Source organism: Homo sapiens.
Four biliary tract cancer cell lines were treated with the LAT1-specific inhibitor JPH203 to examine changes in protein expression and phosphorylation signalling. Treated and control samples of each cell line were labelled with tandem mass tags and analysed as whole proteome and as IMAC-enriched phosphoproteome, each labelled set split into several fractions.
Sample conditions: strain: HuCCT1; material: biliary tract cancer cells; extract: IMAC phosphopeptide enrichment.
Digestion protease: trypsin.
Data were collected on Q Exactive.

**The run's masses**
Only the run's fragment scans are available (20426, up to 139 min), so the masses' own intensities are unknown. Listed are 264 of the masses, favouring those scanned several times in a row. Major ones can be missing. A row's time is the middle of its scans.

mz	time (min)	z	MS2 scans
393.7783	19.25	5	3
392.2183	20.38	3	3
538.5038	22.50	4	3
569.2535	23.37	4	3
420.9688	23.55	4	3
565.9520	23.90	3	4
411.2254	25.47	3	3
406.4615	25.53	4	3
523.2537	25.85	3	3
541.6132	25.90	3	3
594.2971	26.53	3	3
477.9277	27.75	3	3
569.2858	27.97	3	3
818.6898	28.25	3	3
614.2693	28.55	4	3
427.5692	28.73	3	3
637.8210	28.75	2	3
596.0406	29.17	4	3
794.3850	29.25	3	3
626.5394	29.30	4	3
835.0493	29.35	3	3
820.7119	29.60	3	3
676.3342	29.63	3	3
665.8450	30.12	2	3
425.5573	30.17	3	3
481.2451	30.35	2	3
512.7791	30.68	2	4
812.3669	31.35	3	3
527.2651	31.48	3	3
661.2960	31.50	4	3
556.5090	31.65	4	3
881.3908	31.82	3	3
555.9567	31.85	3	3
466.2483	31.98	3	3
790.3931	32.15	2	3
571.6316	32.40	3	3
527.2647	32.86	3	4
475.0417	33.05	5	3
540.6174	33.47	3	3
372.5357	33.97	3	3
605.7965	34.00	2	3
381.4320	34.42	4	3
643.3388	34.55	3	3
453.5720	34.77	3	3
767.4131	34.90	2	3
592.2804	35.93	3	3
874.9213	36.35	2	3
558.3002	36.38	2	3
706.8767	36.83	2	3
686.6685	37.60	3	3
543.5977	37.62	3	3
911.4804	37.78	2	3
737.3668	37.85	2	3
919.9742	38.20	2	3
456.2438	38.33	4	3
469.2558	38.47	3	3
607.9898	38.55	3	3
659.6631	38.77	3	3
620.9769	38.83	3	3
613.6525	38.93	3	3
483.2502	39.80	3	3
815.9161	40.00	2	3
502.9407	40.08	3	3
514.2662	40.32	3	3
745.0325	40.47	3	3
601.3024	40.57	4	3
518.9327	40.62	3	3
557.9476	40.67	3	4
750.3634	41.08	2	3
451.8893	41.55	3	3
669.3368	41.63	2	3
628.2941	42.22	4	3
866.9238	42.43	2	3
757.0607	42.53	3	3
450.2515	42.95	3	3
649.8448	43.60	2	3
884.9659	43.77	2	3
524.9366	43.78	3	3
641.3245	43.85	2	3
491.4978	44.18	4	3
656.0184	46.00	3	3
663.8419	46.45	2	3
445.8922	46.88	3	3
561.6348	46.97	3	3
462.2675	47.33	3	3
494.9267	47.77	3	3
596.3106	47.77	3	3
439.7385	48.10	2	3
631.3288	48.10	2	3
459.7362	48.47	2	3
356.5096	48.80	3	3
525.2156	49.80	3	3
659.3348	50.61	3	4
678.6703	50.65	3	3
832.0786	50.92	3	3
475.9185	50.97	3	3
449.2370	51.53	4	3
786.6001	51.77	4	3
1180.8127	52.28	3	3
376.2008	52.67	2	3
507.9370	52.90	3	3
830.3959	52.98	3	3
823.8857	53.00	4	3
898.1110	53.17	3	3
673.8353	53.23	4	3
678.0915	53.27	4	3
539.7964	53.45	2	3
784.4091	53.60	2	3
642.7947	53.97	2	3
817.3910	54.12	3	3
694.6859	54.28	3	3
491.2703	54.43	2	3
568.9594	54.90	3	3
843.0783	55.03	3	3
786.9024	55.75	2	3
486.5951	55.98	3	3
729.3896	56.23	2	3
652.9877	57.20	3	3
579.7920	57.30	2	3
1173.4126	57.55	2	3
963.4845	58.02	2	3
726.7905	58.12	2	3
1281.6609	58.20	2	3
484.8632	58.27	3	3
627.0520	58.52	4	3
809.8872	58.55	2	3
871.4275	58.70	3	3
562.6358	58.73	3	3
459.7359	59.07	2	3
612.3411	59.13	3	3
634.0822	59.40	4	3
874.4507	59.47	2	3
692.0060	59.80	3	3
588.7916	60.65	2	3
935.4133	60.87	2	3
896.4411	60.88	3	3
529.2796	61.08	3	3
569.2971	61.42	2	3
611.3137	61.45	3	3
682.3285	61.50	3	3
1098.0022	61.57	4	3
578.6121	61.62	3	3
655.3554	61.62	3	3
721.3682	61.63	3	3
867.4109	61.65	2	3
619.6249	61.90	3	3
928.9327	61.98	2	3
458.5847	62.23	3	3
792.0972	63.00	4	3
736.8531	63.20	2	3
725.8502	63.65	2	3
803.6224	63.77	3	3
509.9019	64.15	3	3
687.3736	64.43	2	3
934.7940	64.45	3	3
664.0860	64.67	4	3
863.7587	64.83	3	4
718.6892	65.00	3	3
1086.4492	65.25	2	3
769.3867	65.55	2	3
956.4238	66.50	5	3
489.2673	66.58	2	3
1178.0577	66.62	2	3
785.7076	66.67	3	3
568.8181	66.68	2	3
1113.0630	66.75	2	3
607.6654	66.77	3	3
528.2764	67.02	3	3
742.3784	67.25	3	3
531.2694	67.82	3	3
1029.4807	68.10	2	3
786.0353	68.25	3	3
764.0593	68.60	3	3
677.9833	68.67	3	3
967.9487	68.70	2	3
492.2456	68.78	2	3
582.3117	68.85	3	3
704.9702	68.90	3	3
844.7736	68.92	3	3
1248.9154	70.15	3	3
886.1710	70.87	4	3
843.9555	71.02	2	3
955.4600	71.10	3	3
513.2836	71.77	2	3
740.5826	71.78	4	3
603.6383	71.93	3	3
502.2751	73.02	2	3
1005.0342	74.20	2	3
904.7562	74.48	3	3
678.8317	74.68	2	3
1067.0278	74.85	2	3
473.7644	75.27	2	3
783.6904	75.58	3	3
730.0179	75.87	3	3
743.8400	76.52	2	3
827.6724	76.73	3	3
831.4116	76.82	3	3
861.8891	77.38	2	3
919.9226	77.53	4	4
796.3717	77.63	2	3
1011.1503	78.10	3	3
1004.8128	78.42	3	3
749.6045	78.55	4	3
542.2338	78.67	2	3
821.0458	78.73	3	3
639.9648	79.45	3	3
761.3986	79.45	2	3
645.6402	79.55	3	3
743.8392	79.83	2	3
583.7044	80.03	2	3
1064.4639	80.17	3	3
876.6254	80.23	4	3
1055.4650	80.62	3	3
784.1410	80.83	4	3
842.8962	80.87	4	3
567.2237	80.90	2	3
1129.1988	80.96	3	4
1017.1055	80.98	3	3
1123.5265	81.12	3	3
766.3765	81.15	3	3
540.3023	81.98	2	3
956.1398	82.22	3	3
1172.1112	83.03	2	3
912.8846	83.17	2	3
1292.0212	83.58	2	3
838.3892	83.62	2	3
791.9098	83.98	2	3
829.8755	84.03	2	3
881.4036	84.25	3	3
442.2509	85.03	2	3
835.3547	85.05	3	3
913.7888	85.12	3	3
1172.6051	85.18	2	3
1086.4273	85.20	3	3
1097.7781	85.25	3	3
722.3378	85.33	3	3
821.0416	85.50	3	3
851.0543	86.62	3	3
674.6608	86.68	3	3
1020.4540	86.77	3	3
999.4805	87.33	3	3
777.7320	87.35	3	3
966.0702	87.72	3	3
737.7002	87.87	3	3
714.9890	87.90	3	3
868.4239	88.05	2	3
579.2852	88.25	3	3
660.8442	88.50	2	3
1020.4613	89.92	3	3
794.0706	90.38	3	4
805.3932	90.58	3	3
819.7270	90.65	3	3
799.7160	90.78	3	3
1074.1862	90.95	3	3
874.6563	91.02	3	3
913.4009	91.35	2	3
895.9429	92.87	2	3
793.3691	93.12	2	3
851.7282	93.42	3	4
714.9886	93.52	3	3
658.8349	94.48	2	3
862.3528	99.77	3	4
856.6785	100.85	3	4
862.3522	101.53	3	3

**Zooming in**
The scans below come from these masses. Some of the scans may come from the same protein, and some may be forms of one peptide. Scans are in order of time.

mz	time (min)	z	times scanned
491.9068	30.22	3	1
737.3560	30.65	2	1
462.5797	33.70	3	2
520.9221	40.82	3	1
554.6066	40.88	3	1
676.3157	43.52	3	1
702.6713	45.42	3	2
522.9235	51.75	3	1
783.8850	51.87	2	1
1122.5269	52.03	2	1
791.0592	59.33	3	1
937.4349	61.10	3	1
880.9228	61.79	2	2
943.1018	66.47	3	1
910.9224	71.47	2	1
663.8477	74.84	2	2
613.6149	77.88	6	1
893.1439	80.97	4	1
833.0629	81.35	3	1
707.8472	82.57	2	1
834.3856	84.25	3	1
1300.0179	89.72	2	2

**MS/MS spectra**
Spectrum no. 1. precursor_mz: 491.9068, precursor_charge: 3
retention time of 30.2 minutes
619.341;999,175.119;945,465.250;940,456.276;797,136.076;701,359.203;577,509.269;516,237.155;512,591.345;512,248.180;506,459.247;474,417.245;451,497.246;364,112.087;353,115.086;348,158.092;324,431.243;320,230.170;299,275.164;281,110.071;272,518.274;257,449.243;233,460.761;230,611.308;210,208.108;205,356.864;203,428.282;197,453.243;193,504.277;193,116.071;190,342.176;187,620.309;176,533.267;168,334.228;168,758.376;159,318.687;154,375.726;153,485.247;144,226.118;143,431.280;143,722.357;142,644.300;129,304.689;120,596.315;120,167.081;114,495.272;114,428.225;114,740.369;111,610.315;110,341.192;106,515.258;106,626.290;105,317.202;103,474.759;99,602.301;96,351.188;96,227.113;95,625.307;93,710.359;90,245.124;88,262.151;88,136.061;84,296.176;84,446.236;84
Annotation:
175.12  y_1 +R
262.15  y_2 +S
359.20  y_3 +P
317.20  b_1 +[+229.1629]-S
237.16  b_2++ +R
318.69  b_3++ +Y
431.24  b_5++ +PQ
474.76  b_6++ +S
158.09  y_1-NH3
245.12  y_2-NH3
341.19  y_3-H2O
342.18  y_3-NH3
428.23  y_4-H3PO4
515.26  y_5-H3PO4
740.37  y_7-H3PO4
456.28  b_2-NH3
619.34  b_3-NH3
509.27  b_7-H3PO4++
459.25  precursor-H3PO4+++
226.12  internal PQ
112.09  R-NH3 immonium
136.08  Y immonium
230.17  cleaved tag
Assignment: [+229.1629]-SRYPQSS[+79.9663]PSR (0.90) or [+229.1629]-SRYPQS[+79.9663]SPSR (0.05)
Too few site-determining ions to place the modification firmly.
Source protein: UPF0606 protein KIAA1549L (KIAA1549L, Q6ZVL6)

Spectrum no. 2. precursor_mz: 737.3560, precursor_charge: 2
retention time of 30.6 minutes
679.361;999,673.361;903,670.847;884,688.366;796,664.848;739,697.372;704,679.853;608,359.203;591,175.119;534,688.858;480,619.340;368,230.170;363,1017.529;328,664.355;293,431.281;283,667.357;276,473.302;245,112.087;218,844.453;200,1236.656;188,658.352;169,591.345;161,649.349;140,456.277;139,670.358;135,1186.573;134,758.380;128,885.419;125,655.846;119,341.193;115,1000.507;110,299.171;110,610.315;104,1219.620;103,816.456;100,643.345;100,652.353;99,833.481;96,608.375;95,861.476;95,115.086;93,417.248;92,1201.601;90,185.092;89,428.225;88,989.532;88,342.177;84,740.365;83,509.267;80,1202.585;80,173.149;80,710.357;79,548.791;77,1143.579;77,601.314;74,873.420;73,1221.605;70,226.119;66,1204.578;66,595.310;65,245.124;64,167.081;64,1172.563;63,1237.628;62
Annotation:
175.12  y_1 +R
359.20  y_3 +PS
473.30  b_2 +[+229.1629]-SR
861.48  b_5 +YPQ
245.12  y_2-NH3
341.19  y_3-H2O
342.18  y_3-NH3
428.23  y_4-H3PO4
740.37  y_7-H3PO4
456.28  b_2-NH3
619.34  b_3-NH3
844.45  b_5-NH3
1017.53  b_7-H3PO4
509.27  b_7-H3PO4++
1201.60  b_9-H3PO4
601.31  b_9-H3PO4++
608.38  a_3
833.48  a_5
688.37  precursor-H3PO4++
112.09  R-NH3 immonium
230.17  cleaved tag
Assignment: [+229.1629]-SRYPQSS[+79.9663]PSR (0.98)
Source protein: UPF0606 protein KIAA1549L (KIAA1549L, Q6ZVL6)

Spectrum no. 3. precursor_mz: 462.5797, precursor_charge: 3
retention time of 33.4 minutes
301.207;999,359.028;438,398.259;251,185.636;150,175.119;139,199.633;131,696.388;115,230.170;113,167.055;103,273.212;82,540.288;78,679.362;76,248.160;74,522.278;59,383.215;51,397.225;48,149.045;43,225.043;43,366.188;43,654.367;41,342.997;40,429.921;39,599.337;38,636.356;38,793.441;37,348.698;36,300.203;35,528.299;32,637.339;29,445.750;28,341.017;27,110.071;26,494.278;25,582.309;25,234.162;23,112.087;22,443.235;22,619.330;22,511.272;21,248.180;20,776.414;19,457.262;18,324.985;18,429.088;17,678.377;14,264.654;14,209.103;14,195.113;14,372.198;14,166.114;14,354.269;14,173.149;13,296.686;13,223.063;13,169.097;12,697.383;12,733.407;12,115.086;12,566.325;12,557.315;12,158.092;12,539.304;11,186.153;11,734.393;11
Annotation:
175.12  y_1 +R
166.11  y_2++ +R
301.21  b_1 +[+229.1629]-A
398.26  b_2 +P
158.09  y_1-NH3
457.26  y_4-H3PO4
528.30  y_5-H3PO4
264.65  y_5-H3PO4++
599.34  y_6-H3PO4
696.39  y_7-H3PO4
348.70  y_7-H3PO4++
793.44  y_8-H3PO4
397.23  y_8-H3PO4++
445.75  y_9-H3PO4++
494.28  y_10-H3PO4++
557.32  b_10-H3PO4++
273.21  a_1
429.92  precursor-H3PO4+++
169.10  internal PA
195.11  internal PP
112.09  R-NH3 immonium
230.17  cleaved tag
Assignment: [+229.1629]-APPPPAAGS[+79.9663]RR (0.99)
Source protein: Transmembrane protein 238 (TMEM238, C9JI98)

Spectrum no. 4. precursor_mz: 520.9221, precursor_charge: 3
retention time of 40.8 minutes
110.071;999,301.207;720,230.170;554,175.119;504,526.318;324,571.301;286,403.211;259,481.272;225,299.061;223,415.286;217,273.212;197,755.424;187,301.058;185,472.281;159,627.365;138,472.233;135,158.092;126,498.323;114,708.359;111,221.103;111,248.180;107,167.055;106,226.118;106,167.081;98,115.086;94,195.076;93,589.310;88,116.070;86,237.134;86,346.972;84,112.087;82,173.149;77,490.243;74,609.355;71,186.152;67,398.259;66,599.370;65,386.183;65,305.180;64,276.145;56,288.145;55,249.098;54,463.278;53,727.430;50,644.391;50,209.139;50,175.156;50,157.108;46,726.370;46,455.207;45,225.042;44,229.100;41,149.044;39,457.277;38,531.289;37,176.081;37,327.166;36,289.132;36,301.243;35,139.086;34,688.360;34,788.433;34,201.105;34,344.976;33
Annotation:
175.12  y_1 +R
403.21  y_3 +PM
301.21  b_1 +[+229.1629]-A
398.26  b_2 +P
526.32  b_3 +Q
627.37  b_4 +T
755.42  b_5 +Q
157.11  y_1-H2O
158.09  y_1-NH3
289.13  y_2-NH3
386.18  y_3-NH3
472.23  y_4-H3PO4
571.30  y_5-H3PO4
708.36  y_6-H3PO4
609.36  b_4-H2O
273.21  a_1
498.32  a_3
599.37  a_4
727.43  a_5
201.11  internal PM-CO
209.14  internal HV-CO
226.12  internal PQ
229.10  internal PM
237.13  internal HV
327.17  internal PQT
110.07  H immonium
112.09  R-NH3 immonium
230.17  cleaved tag
Assignment: [+229.1629]-APQTQHVS[+79.9663]PMR (0.98)
Source protein: Elongation factor 1-delta (EEF1D, P29692)

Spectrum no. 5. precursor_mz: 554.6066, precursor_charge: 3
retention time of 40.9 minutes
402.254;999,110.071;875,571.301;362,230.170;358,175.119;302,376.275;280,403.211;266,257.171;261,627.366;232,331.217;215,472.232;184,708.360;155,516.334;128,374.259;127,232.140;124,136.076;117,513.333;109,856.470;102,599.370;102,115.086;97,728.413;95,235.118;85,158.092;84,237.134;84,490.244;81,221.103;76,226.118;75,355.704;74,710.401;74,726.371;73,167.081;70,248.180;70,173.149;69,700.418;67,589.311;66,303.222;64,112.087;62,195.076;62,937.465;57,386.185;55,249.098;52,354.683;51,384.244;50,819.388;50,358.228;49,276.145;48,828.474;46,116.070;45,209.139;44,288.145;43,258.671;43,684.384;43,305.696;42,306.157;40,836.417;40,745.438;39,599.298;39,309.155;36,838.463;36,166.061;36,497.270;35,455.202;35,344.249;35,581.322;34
Against scan 4, this peptide measures about 101.05 Da heavier. The peaks in common include scan 4's y_1 and y_3. Shifted by that mass: that scan's b_1 to 402.25 (b_2 here), b_3 to 627.37 (b_4 here), b_4 to 728.41 (b_5 here), b_5 to 856.47 (b_6 here).
Annotation:
175.12  y_1 +R
306.16  y_2 +M
403.21  y_3 +P
331.22  b_1 +[+229.1629]-T
402.25  b_2 +A
627.37  b_4 +PQ
728.41  b_5 +T
856.47  b_6 +Q
497.27  b_7++ +H
158.09  y_1-NH3
386.19  y_3-NH3
472.23  y_4-H3PO4
571.30  y_5-H3PO4
708.36  y_6-H3PO4
354.68  y_6-H3PO4++
836.42  y_7-H3PO4
937.47  y_8-H3PO4
384.24  b_2-H2O
710.40  b_5-H2O
838.46  b_6-H2O
303.22  a_1
374.26  a_2
599.37  a_4
700.42  a_5
828.47  a_6
209.14  internal HV-CO
226.12  internal PQ
237.13  internal HV
110.07  H immonium
112.09  R-NH3 immonium
230.17  cleaved tag
Assignment: [+229.1629]-TAPQTQHVS[+79.9663]PMR (0.99)
Source protein: Elongation factor 1-delta (EEF1D, P29692)

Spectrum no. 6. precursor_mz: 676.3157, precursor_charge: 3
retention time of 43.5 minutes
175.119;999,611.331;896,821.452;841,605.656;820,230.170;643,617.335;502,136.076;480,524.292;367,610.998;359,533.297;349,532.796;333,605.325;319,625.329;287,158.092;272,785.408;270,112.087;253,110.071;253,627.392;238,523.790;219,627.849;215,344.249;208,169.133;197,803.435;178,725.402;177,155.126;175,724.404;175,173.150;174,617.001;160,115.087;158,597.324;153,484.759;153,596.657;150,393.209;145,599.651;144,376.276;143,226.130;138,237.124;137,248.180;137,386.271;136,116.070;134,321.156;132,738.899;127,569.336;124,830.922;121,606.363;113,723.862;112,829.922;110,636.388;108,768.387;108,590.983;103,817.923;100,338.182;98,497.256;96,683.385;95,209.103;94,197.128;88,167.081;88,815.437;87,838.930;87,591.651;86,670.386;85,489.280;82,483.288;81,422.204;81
Annotation:
175.12  y_1 +R
338.18  y_2 +Y
625.33  y_5 +SVT
724.40  y_6 +V
821.45  y_7 +P
489.28  y_8++ +R
386.27  b_1 +[+229.1629]-R
158.09  y_1-NH3
321.16  y_2-NH3
422.20  y_3-NH3
803.44  y_7-H2O
523.79  y_9-H3PO4++
483.29  b_2-NH3
569.34  b_3-H3PO4
670.39  b_4-H3PO4
785.41  b_5-H3PO4
393.21  b_5-H3PO4++
112.09  R-NH3 immonium
136.08  Y immonium
230.17  cleaved tag
Assignment: [+229.1629]-RNS[+79.9663]TDS[+79.9663]RPVSVTYR (0.50) or [+229.1629]-RNST[+79.9663]DS[+79.9663]RPVSVTYR (0.50)
Too few site-determining ions to place the modification firmly.
Source protein: WD repeat-containing protein 20 (WDR20, Q8TBZ3)

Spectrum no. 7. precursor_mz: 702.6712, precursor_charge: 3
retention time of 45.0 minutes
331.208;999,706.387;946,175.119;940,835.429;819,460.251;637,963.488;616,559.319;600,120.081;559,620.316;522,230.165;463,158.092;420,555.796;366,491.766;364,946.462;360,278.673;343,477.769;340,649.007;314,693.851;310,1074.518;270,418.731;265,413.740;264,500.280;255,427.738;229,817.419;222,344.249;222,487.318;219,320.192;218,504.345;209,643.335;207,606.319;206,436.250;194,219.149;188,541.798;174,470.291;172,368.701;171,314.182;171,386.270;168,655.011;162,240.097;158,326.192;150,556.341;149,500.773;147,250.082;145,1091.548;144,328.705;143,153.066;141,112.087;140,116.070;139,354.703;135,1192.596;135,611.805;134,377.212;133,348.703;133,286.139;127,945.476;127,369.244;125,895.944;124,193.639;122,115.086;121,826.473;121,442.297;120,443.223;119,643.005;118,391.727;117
Annotation:
175.12  y_1 +R
331.21  y_3 +GV
460.25  y_4 +E
559.32  y_5 +V
706.39  y_6 +F
386.27  b_1 +[+229.1629]-R
193.64  b_1++
487.32  b_2 +T
158.09  y_1-NH3
314.18  y_3-NH3
443.22  y_4-NH3
945.48  y_8-NH3
470.29  b_2-NH3
556.34  b_3-H3PO4
278.67  b_3-H3PO4++
817.42  b_6-H3PO4
286.14  internal VEG
112.09  R-NH3 immonium
120.08  F immonium
Assignment: [+229.1629]-RTS[+79.9663]M[+15.9949]GGTQQQFVEGVR (0.75) or [+229.1629]-RTSM[+15.9949]GGT[+79.9663]QQQFVEGVR (0.20)
Too few site-determining ions to place the modification firmly.
Source protein: Catenin beta-1 (CTNNB1, P35222)

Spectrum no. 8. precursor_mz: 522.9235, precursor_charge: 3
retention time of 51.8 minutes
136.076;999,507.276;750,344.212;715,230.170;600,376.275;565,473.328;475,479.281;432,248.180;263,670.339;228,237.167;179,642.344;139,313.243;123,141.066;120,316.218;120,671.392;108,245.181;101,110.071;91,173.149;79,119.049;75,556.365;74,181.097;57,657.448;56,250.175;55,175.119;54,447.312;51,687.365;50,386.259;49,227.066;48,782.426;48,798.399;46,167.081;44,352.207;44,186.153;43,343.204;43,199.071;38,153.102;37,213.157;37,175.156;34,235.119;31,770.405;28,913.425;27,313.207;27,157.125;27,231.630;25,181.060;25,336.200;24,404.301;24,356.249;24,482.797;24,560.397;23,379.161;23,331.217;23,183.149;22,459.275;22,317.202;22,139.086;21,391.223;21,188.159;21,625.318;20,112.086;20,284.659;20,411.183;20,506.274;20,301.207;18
Annotation:
376.28  y_1 +K[+229.1629]
473.33  y_2 +P
237.17  y_2++
344.21  b_1 +[+229.1629]-N
507.28  b_2 +Y
670.34  b_3 +Y
798.40  b_4 +Q
913.43  b_5 +D
556.37  y_3-H3PO4
671.39  y_4-H3PO4
336.20  y_4-H3PO4++
316.22  a_1
479.28  a_2
642.34  a_3
770.41  a_4
136.08  Y immonium
230.17  cleaved tag
Assignment: [+229.1629]-NYYQDT[+79.9663]PK[+229.1629] (0.99)
Source protein: Nucleolar protein 16 (NOP16, Q9Y3C1)

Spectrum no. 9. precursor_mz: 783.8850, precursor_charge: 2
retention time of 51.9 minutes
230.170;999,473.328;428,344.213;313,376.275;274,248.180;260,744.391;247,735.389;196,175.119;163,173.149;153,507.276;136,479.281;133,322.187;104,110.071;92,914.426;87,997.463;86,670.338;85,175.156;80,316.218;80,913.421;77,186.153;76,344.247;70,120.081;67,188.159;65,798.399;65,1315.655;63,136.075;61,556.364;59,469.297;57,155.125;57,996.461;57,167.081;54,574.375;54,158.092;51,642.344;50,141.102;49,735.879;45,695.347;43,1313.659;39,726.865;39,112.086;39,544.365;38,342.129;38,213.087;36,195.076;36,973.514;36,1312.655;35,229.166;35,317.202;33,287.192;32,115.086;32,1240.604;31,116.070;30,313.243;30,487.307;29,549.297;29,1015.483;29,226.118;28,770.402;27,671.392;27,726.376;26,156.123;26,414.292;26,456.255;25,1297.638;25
The same neutral mass as scan 8, in a different charge state and at about the same time. Recurring here: scan 8's b_1, b_2, b_3, b_4, b_5, y_1 and y_2.
Annotation:
376.28  y_1 +K[+229.1629]
473.33  y_2 +P
344.21  b_1 +[+229.1629]-N
507.28  b_2 +Y
670.34  b_3 +Y
798.40  b_4 +Q
913.42  b_5 +D
556.36  y_3-H3PO4
671.39  y_4-H3PO4
996.46  b_6-H3PO4
316.22  a_1
479.28  a_2
642.34  a_3
770.40  a_4
136.08  Y immonium
230.17  cleaved tag
914.43  b_5 M+1
Assignment: [+229.1629]-NYYQDT[+79.9663]PK[+229.1629] (0.99)
Source protein: Nucleolar protein 16 (NOP16, Q9Y3C1)

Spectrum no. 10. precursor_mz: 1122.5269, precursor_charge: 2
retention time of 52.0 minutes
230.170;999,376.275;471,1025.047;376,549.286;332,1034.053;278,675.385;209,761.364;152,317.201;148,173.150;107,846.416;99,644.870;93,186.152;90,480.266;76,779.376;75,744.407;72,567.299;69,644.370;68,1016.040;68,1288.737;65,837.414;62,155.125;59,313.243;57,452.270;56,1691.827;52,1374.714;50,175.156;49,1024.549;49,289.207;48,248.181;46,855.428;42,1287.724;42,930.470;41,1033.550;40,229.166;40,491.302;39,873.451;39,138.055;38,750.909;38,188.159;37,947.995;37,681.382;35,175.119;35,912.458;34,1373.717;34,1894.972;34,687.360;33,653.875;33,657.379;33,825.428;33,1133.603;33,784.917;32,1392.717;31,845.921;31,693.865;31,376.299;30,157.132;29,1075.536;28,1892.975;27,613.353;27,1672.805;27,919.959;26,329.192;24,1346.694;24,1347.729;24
Annotation:
376.28  y_1 +K[+229.1629]
491.30  y_2 +D
675.39  y_4 +PS
317.20  b_1 +[+229.1629]-S
480.27  b_2 +Y
657.38  y_4-H2O
744.41  y_5-H3PO4
873.45  y_6-H3PO4
1287.72  y_8-H3PO4
644.37  y_8-H3PO4++
549.29  b_3-H3PO4
761.36  b_5-H3PO4
289.21  a_1
452.27  a_2
230.17  cleaved tag
644.87  y_8-H3PO4++ M+1
1288.74  y_8-H3PO4 M+1
Assignment: [+229.1629]-SYS[+79.9663]PDGK[+229.1629]ES[+79.9663]PSDK[+229.1629] (0.99)
Source protein: Matrin-3 (MATR3, P43243)

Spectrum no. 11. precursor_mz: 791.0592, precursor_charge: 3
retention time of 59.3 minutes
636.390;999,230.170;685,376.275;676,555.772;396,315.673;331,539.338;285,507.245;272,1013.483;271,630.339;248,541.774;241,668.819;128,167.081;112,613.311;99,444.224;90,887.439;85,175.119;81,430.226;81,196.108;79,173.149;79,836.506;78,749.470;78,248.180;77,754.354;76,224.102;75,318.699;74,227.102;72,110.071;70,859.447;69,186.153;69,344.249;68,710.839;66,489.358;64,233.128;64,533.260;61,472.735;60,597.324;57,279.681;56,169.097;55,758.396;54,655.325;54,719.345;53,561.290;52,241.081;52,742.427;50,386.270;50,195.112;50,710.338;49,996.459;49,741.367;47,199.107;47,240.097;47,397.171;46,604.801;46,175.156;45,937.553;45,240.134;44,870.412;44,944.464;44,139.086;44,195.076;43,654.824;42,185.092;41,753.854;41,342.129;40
Annotation:
376.28  y_1 +K[+229.1629]
539.34  y_2 +Y
636.39  y_3 +P
318.70  y_3++
749.47  y_4 +L
836.51  y_5 +S
937.55  y_6 +T
386.27  b_1 +[+229.1629]-R
630.34  b_3 +ED
315.67  b_3++
758.40  b_4 +Q
887.44  b_5 +E
444.22  b_5++
944.46  b_6 +G
472.74  b_6++
613.31  b_3-NH3
741.37  b_4-NH3
870.41  b_5-NH3
1013.48  b_7-H3PO4
507.25  b_7-H3PO4++
555.77  b_8-H3PO4++
668.82  b_10-H3PO4++
719.35  b_11-H3PO4++
859.45  a_5
195.11  internal PP
199.11  internal PE-CO
227.10  internal PE
230.17  cleaved tag
Assignment: [+229.1629]-REDQEGS[+79.9663]PPETSLPYK[+229.1629] (0.99)
Source protein: Myb-related protein B (MYBL2, P10244)

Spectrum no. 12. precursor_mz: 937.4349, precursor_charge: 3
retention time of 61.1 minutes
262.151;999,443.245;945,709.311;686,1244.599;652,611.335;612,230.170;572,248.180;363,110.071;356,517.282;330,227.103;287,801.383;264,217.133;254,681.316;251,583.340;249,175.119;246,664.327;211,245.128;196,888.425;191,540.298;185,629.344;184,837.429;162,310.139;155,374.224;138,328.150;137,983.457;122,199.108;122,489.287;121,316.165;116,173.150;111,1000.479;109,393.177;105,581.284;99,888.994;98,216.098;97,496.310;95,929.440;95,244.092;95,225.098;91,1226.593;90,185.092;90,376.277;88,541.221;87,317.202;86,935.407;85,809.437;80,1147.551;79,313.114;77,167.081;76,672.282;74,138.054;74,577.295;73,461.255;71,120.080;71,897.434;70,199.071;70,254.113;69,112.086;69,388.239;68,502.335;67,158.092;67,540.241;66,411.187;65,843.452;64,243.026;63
Annotation:
175.12  y_1 +R
262.15  y_2 +S
577.30  y_5 +SLD
664.33  y_6 +S
801.38  y_7 +H
929.44  y_8 +Q
1000.48  y_9 +A
1147.55  y_10 +F
1244.60  y_11 +P
317.20  b_1 +[+229.1629]-S
374.22  b_2 +G
541.22  b_3 +S[+79.9663]
709.31  b_5 +PA
935.41  b_7 +PE
158.09  y_1-NH3
983.46  y_9-NH3
1226.59  y_11-H2O
443.25  b_3-H3PO4
540.30  b_4-H3PO4
611.34  b_5-H3PO4
837.43  b_7-H3PO4
681.32  a_5
199.11  internal PE-CO
216.10  internal TN
217.13  internal PF-CO
225.10  internal HS
227.10  internal PE
244.09  internal NE
245.13  internal PF
310.14  internal PET-H2O
316.17  internal PFA
328.15  internal PET
581.28  internal PFAQH
672.28  internal PETTNE
110.07  H immonium
112.09  R-NH3 immonium
120.08  F immonium
230.17  cleaved tag
Assignment: [+229.1629]-SGS[+79.9663]PAPETTNESVPFAQHSSLDSR (0.99)
Source protein: Histone-lysine N-methyltransferase SETD1A (SETD1A, O15047)

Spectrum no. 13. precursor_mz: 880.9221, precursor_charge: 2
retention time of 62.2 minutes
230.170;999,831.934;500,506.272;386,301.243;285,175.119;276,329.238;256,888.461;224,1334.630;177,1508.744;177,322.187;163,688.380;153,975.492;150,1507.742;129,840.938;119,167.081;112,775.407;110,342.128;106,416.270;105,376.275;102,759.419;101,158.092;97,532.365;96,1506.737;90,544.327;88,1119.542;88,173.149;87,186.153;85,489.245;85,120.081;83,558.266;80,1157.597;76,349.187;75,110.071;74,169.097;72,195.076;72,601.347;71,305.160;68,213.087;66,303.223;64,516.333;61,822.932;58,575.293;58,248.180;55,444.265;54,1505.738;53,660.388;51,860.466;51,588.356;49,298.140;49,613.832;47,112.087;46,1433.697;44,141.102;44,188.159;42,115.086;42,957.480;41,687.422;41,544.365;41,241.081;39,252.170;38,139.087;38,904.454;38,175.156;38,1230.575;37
Annotation:
175.12  y_1 +R
322.19  y_2 +F
506.27  y_4 +PS
329.24  b_1 +[+229.1629]-V
416.27  b_2 +S
544.33  b_3 +Q
601.35  b_4 +G
688.38  b_5 +S
759.42  b_6 +A
888.46  b_7 +E
975.49  b_8 +S
158.09  y_1-NH3
305.16  y_2-NH3
489.25  y_4-NH3
575.29  y_5-H3PO4
775.41  y_7-H3PO4
904.45  y_8-H3PO4
1119.54  y_11-H3PO4
957.48  b_8-H2O
1157.60  b_10-H3PO4
301.24  a_1
516.33  a_3
660.39  a_5
860.47  a_7
831.93  precursor-H3PO4++
112.09  R-NH3 immonium
120.08  F immonium
230.17  cleaved tag
Assignment: [+229.1629]-VSQGSAESLS[+79.9663]PSFR (0.98)
Source protein: Inactive tyrosine-protein kinase PRAG1 (PRAG1, Q86YV5)

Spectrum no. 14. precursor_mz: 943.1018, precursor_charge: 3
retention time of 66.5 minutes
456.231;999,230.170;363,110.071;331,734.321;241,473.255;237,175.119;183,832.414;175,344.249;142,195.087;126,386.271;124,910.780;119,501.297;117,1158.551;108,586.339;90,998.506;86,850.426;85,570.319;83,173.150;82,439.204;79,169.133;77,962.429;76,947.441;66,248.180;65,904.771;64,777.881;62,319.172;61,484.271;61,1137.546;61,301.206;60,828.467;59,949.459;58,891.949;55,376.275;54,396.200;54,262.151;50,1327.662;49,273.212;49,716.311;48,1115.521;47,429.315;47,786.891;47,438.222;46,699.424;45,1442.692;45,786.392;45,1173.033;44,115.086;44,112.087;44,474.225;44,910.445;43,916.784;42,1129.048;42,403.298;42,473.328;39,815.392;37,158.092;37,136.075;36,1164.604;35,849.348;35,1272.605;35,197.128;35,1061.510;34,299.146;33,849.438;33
Annotation:
175.12  y_1 +R
262.15  y_2 +S
319.17  y_3 +G
456.23  y_4 +H
734.32  y_6 +YD
849.35  y_7 +D
962.43  y_8 +L
1158.55  y_10 +PV
1272.61  y_11 +N
891.95  y_16++
949.46  y_17++ +D
386.27  b_1 +[+229.1629]-R
501.30  b_2 +D
158.09  y_1-NH3
438.22  y_4-H2O
439.20  y_4-NH3
716.31  y_6-H2O
484.27  b_2-NH3
570.32  b_3-H3PO4
832.41  b_5-H3PO4
947.44  b_6-H3PO4
474.23  b_6-H3PO4++
786.39  b_12-H3PO4++
998.51  b_16-H3PO4++
1137.55  b_18-H3PO4++
910.45  precursor-H3PO4+++
169.13  internal PV-CO
195.09  internal HG
197.13  internal PV
110.07  H immonium
112.09  R-NH3 immonium
136.08  Y immonium
230.17  cleaved tag
786.89  b_12-H3PO4++ M+1
910.78  precursor-H3PO4+++ M+1
Assignment: [+229.1629]-RDS[+79.9663]FDDRGPSLNPVLDYDHGSR (0.99)
Source protein: Matrin-3 (MATR3, P43243)

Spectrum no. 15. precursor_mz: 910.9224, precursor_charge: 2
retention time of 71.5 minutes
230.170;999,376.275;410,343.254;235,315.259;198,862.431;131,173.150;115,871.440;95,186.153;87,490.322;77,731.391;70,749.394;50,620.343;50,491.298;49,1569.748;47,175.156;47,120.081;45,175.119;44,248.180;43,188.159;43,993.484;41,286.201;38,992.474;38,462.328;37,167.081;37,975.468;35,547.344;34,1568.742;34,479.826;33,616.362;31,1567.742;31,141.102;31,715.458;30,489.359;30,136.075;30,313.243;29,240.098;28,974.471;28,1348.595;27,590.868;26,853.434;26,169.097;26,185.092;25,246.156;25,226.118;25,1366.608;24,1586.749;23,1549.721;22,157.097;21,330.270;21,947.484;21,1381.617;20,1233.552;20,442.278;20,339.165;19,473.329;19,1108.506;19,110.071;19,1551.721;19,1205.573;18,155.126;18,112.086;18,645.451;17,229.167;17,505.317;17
Annotation:
376.28  y_1 +K[+229.1629]
491.30  y_2 +D
620.34  y_3 +E
749.39  y_4 +E
992.47  y_6 +NE
343.25  b_1 +[+229.1629]-L
490.32  b_2 +F
547.34  b_3 +G
1233.55  y_9-H3PO4
616.36  b_4-H3PO4
731.39  b_5-H3PO4
974.47  b_7-H3PO4
315.26  a_1
462.33  a_2
120.08  F immonium
230.17  cleaved tag
993.48  y_6 M+1
Assignment: [+229.1629]-LFGS[+79.9663]DNEEEDK[+229.1629] (0.99)
Source protein: Elongation factor 1-delta (EEF1D, P29692)

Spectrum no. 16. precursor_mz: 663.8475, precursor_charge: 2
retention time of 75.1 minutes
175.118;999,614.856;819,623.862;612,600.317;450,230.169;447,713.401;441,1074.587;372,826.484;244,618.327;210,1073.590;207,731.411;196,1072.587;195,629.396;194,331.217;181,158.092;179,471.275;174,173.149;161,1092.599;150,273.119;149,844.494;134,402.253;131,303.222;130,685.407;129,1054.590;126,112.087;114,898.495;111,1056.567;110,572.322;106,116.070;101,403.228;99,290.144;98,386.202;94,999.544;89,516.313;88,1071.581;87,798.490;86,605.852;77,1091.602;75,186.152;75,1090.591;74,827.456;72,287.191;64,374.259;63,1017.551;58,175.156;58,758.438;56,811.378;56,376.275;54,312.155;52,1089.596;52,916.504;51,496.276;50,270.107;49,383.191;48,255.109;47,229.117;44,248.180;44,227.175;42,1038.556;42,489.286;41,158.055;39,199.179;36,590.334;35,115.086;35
Annotation:
175.12  y_1 +R
290.14  y_2 +D
403.23  y_3 +L
516.31  y_4 +L
629.40  y_5 +L
758.44  y_6 +E
331.22  b_1 +[+229.1629]-T
402.25  b_2 +A
811.38  b_5 +S[+79.9663]EL
158.09  y_1-NH3
273.12  y_2-NH3
386.20  y_3-NH3
827.46  y_7-H3PO4
898.50  y_8-H3PO4
471.28  b_3-H3PO4
600.32  b_4-H3PO4
713.40  b_5-H3PO4
826.48  b_6-H3PO4
1054.59  b_8-H3PO4
303.22  a_1
374.26  a_2
614.86  precursor-H3PO4++
199.18  internal LL-CO
227.18  internal LL
229.12  internal LD
112.09  R-NH3 immonium
230.17  cleaved tag
Assignment: [+229.1629]-TAS[+79.9663]ELLLDR (0.99)
Source protein: Piezo-type mechanosensitive ion channel component 1 (PIEZO1, Q92508)

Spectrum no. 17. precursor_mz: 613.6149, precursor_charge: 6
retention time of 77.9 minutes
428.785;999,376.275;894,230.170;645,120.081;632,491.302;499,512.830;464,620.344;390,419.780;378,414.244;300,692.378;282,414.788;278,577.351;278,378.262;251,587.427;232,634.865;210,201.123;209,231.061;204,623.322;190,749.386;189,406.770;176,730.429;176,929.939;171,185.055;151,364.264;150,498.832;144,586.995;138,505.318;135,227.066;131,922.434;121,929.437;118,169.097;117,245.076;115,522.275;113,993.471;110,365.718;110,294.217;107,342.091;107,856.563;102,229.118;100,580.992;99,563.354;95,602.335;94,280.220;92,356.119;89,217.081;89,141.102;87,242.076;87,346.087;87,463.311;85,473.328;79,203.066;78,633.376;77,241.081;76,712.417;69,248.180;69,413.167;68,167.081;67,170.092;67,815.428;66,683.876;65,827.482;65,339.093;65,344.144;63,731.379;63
Compared with scan 15, the neutral mass is about 1855.82 Da heavier. The peaks in common include scan 15's y_1, y_2, y_3 and y_4.
Annotation:
376.28  y_1 +K[+229.1629]
491.30  y_2 +D
620.34  y_3 +E
749.39  y_4 +E
587.43  b_1 +[+229.1629]-K[+229.1629]
294.22  b_1++
378.26  b_3++ +PA
856.56  b_4 +T
428.79  b_4++
512.83  b_6++ +PA
577.35  b_7++ +E
634.87  b_8++ +D
692.38  b_9++ +D
929.44  b_13++
602.34  y_3-H2O
731.38  y_4-H2O
419.78  b_4-H2O++
141.10  internal PA-CO
169.10  internal PA
201.12  internal DI-CO
203.07  internal DD-CO
217.08  internal ED-CO
227.07  internal ED-H2O
229.12  internal DI
231.06  internal DD
245.08  internal ED
344.14  internal DDI
346.09  internal DDD
413.17  internal PAED
120.08  F immonium
230.17  cleaved tag
929.94  b_13++ M+1
Assignment: [+229.1629]-K[+229.1629]PATPAEDDEDDDIDLFGS[+79.9663]DNEEEDK[+229.1629] (0.90)
Source protein: Elongation factor 1-delta (EEF1D, P29692)

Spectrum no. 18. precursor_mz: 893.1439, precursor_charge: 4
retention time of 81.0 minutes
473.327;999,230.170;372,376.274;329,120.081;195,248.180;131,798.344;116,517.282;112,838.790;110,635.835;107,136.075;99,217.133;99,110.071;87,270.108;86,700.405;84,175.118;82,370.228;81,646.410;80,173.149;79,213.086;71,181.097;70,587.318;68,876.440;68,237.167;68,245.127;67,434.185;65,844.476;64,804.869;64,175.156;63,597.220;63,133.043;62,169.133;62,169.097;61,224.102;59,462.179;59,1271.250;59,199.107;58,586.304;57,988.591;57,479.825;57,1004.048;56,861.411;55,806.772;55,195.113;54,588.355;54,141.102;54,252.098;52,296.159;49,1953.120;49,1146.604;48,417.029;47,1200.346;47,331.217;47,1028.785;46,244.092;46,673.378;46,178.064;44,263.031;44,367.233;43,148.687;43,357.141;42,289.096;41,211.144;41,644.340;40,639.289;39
Annotation:
376.27  y_1 +K[+229.1629]
473.33  y_2 +P
237.17  y_2++
588.36  y_3 +D
876.44  y_5 +C[+57.0215]Q
635.84  y_9++
270.11  b_3-H2O
357.14  b_4-H2O
296.16  internal PPT
462.18  internal PFGC[+57.0215]
120.08  F immonium
133.04  C(cam) immonium
230.17  cleaved tag
Assignment: [+42.0106]-ASSSGSS[+79.9663]PRPAPDENEFPFGC[+57.0215]PPTVC[+57.0215]QDPK[+229.1629] (0.25) or [+42.0106]-ASS[+79.9663]SGSSPRPAPDENEFPFGC[+57.0215]PPTVC[+57.0215]QDPK[+229.1629] (0.15) or [+42.0106]-AS[+79.9663]SSGSSPRPAPDENEFPFGC[+57.0215]PPTVC[+57.0215]QDPK[+229.1629] (0.10) or [+42.0106]-ASSS[+79.9663]GSSPRPAPDENEFPFGC[+57.0215]PPTVC[+57.0215]QDPK[+229.1629] (0.05)
Too few site-determining ions to place the modification firmly.
Source protein: TNF receptor-associated factor 1 (TRAF1, Q13077), if the peptide is right

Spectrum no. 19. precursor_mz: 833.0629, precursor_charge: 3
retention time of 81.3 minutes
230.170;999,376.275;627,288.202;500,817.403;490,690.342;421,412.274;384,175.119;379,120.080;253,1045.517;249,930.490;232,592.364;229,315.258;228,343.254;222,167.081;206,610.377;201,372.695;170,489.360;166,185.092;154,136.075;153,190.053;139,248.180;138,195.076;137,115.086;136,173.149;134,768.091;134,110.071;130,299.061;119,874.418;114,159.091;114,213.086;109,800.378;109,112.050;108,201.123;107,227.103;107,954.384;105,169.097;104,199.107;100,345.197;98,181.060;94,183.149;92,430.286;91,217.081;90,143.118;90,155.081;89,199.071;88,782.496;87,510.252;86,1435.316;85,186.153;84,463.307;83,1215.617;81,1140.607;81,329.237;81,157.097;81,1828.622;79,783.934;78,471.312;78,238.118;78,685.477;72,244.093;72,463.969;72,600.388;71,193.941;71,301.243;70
Annotation:
175.12  y_1 +R
288.20  y_2 +L
817.40  y_7
930.49  y_8 +L
1045.52  y_9 +D
1215.62  y_11 +GL
343.25  b_1 +[+229.1629]-L
510.25  b_2 +S[+79.9663]
800.38  y_7-NH3
412.27  b_2-H3PO4
610.38  b_4-H3PO4
690.34  b_4-H2O
874.42  b_6-H2O
315.26  a_1
230.17  cleaved tag
Assignment: [+229.1629]-LS[+79.9663]PTPSM[+15.9949]QDGLDLPSETDLR (0.90)
Source protein: Cyclin-L1 (CCNL1, Q9UK58)

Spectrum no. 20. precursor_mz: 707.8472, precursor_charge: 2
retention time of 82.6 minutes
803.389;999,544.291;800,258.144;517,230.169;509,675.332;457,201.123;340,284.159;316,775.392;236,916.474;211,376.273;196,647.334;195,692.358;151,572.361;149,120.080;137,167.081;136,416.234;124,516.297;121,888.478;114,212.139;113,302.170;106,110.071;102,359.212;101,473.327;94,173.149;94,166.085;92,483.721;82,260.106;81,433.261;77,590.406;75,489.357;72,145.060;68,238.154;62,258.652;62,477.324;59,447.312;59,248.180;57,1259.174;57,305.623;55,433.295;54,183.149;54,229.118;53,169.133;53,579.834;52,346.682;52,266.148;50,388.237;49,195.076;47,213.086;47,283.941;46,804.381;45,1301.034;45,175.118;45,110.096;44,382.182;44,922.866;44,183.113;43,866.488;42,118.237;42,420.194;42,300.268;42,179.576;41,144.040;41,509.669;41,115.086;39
Annotation:
359.21  b_1 +[+229.1629]-E
416.23  b_2 +G
544.29  b_3 +Q
675.33  b_4 +M
803.39  b_5 +Q
916.47  b_6 +L
201.12  y_2-H3PO4
302.17  y_3-H3PO4
388.24  a_2
516.30  a_3
647.33  a_4
775.39  a_5
888.48  a_6
230.17  cleaved tag
Assignment: [+229.1629]-EGQMQLVTS[+79.9663]L (0.90) or [+229.1629]-EGQMQLVT[+79.9663]SL (0.05)
Too few site-determining ions to place the modification firmly.
Source protein: Adhesion G protein-coupled receptor L2 (ADGRL2, O95490)

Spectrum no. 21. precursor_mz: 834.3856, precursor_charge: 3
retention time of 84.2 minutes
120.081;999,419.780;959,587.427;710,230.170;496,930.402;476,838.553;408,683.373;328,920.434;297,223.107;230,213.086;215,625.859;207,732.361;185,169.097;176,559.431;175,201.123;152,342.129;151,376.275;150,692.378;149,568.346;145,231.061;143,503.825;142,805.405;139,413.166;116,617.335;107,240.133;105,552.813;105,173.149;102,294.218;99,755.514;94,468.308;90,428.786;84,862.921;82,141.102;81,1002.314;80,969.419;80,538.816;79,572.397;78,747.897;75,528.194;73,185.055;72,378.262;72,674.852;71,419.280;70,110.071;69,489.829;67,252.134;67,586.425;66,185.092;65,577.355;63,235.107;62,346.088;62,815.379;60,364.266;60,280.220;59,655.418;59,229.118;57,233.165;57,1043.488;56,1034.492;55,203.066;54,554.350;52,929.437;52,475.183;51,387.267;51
Compared with scan 17, this peptide measures about 1175.51 Da lighter. The peaks in common include that scan's b_1, b_1++ and b_3++.
Annotation:
223.11  y_2 +FG
587.43  b_1 +[+229.1629]-K[+229.1629]
294.22  b_1++
755.51  b_3 +PA
378.26  b_3++
552.81  b_6++ +T[+79.9663]PA
617.34  b_7++ +E
674.85  b_8++ +D
732.36  b_9++ +D
969.42  b_13++
838.55  b_4-H3PO4
419.78  b_4-H3PO4++
468.31  b_5-H3PO4++
503.83  b_6-H3PO4++
568.35  b_7-H3PO4++
625.86  b_8-H3PO4++
683.37  b_9-H3PO4++
747.90  b_10-H3PO4++
805.41  b_11-H3PO4++
862.92  b_12-H3PO4++
920.43  b_13-H3PO4++
1034.49  b_15-H3PO4++
559.43  a_1
141.10  internal PA-CO
169.10  internal PA
201.12  internal DI-CO
203.07  internal DD-CO
229.12  internal DI
231.06  internal DD
346.09  internal DDD
413.17  internal PAED
528.19  internal PAEDD
120.08  F immonium
230.17  cleaved tag
Assignment: [+229.1629]-K[+229.1629]PAT[+79.9663]PAEDDEDDDIDLFG (0.99)
Source protein: Elongation factor 1-delta (EEF1D, P29692)

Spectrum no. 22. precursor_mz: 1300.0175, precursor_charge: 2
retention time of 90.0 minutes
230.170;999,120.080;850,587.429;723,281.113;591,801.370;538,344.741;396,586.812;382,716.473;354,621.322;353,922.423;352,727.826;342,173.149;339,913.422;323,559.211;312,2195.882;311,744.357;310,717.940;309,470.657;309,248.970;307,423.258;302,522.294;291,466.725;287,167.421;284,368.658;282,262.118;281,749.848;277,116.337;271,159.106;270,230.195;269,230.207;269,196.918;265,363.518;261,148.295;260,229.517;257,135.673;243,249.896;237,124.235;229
Annotation:
120.08  F immonium
Assignment: [+42.0106]-AFWAGGSPSVVDY[+79.9663]FPS[+79.9663]EDFYR (0.30) or [+42.0106]-AFWAGGSPSVVDY[+79.9663]FPSEDFY[+79.9663]R (0.05) or [+42.0106]-AFWAGGS[+79.9663]PSVVDY[+79.9663]FPSEDFYR (0.05)
Too few site-determining ions to place the modification firmly.
Source protein: Arginyl-tRNA--protein transferase 1 (ATE1, O95260), if the peptide is right

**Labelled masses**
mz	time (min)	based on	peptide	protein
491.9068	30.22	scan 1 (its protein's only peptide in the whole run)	[+229.1629]-SRYPQSS[+79.9663]PSR (site uncertain)	KIAA1549L (rests on one peptide)
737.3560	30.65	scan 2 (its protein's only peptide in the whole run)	[+229.1629]-SRYPQSS[+79.9663]PSR	KIAA1549L (rests on one peptide)
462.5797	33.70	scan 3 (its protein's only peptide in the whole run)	[+229.1629]-APPPPAAGS[+79.9663]RR	TMEM238 (rests on one peptide)
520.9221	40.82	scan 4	[+229.1629]-APQTQHVS[+79.9663]PMR	EEF1D
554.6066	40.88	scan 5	[+229.1629]-TAPQTQHVS[+79.9663]PMR	EEF1D
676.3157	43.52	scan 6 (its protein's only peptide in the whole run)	[+229.1629]-RNS[+79.9663]TDS[+79.9663]RPVSVTYR (site uncertain)	WDR20 (rests on one peptide)
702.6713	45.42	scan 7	[+229.1629]-RTS[+79.9663]M[+15.9949]GGTQQQFVEGVR (site uncertain)	CTNNB1
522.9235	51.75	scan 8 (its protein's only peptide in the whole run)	[+229.1629]-NYYQDT[+79.9663]PK[+229.1629]	NOP16 (rests on one peptide)
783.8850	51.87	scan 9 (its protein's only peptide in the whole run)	[+229.1629]-NYYQDT[+79.9663]PK[+229.1629]	NOP16 (rests on one peptide)
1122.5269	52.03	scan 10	[+229.1629]-SYS[+79.9663]PDGK[+229.1629]ES[+79.9663]PSDK[+229.1629]	MATR3
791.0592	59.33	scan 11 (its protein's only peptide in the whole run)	[+229.1629]-REDQEGS[+79.9663]PPETSLPYK[+229.1629]	MYBL2 (rests on one peptide)
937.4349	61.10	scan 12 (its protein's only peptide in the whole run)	[+229.1629]-SGS[+79.9663]PAPETTNESVPFAQHSSLDSR	SETD1A (rests on one peptide)
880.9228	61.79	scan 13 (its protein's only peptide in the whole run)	[+229.1629]-VSQGSAESLS[+79.9663]PSFR	PRAG1 (rests on one peptide)
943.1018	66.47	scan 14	[+229.1629]-RDS[+79.9663]FDDRGPSLNPVLDYDHGSR	MATR3
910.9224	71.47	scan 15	[+229.1629]-LFGS[+79.9663]DNEEEDK[+229.1629]	EEF1D
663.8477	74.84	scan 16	[+229.1629]-TAS[+79.9663]ELLLDR	PIEZO1
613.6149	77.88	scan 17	[+229.1629]-K[+229.1629]PATPAEDDEDDDIDLFGS[+79.9663]DNEEEDK[+229.1629]	EEF1D
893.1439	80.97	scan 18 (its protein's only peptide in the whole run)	[+42.0106]-ASSSGSS[+79.9663]PRPAPDENEFPFGC[+57.0215]PPTVC[+57.0215]QDPK[+229.1629] (only a guess)	TRAF1, if the peptide is right (rests on one peptide)
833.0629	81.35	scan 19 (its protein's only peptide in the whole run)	[+229.1629]-LS[+79.9663]PTPSM[+15.9949]QDGLDLPSETDLR	CCNL1 (rests on one peptide)
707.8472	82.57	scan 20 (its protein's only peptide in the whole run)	[+229.1629]-EGQMQLVTS[+79.9663]L (site uncertain)	ADGRL2 (rests on one peptide)
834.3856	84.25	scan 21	[+229.1629]-K[+229.1629]PAT[+79.9663]PAEDDEDDDIDLFG	EEF1D
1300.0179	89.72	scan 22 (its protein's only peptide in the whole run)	[+42.0106]-AFWAGGSPSVVDY[+79.9663]FPS[+79.9663]EDFYR (only a guess)	ATE1, if the peptide is right (rests on one peptide)

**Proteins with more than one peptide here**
- Scans 4, 5, 15, 17 and 21: 5 peptides of Elongation factor 1-delta (EEF1D, P29692). These scans cover residues 125-136 and 144-169 of its 281 residues.
- Scans 10 and 14: 2 peptides of Matrin-3 (MATR3, P43243). These scans cover residues 186-207 and 596-608 of its 847 residues.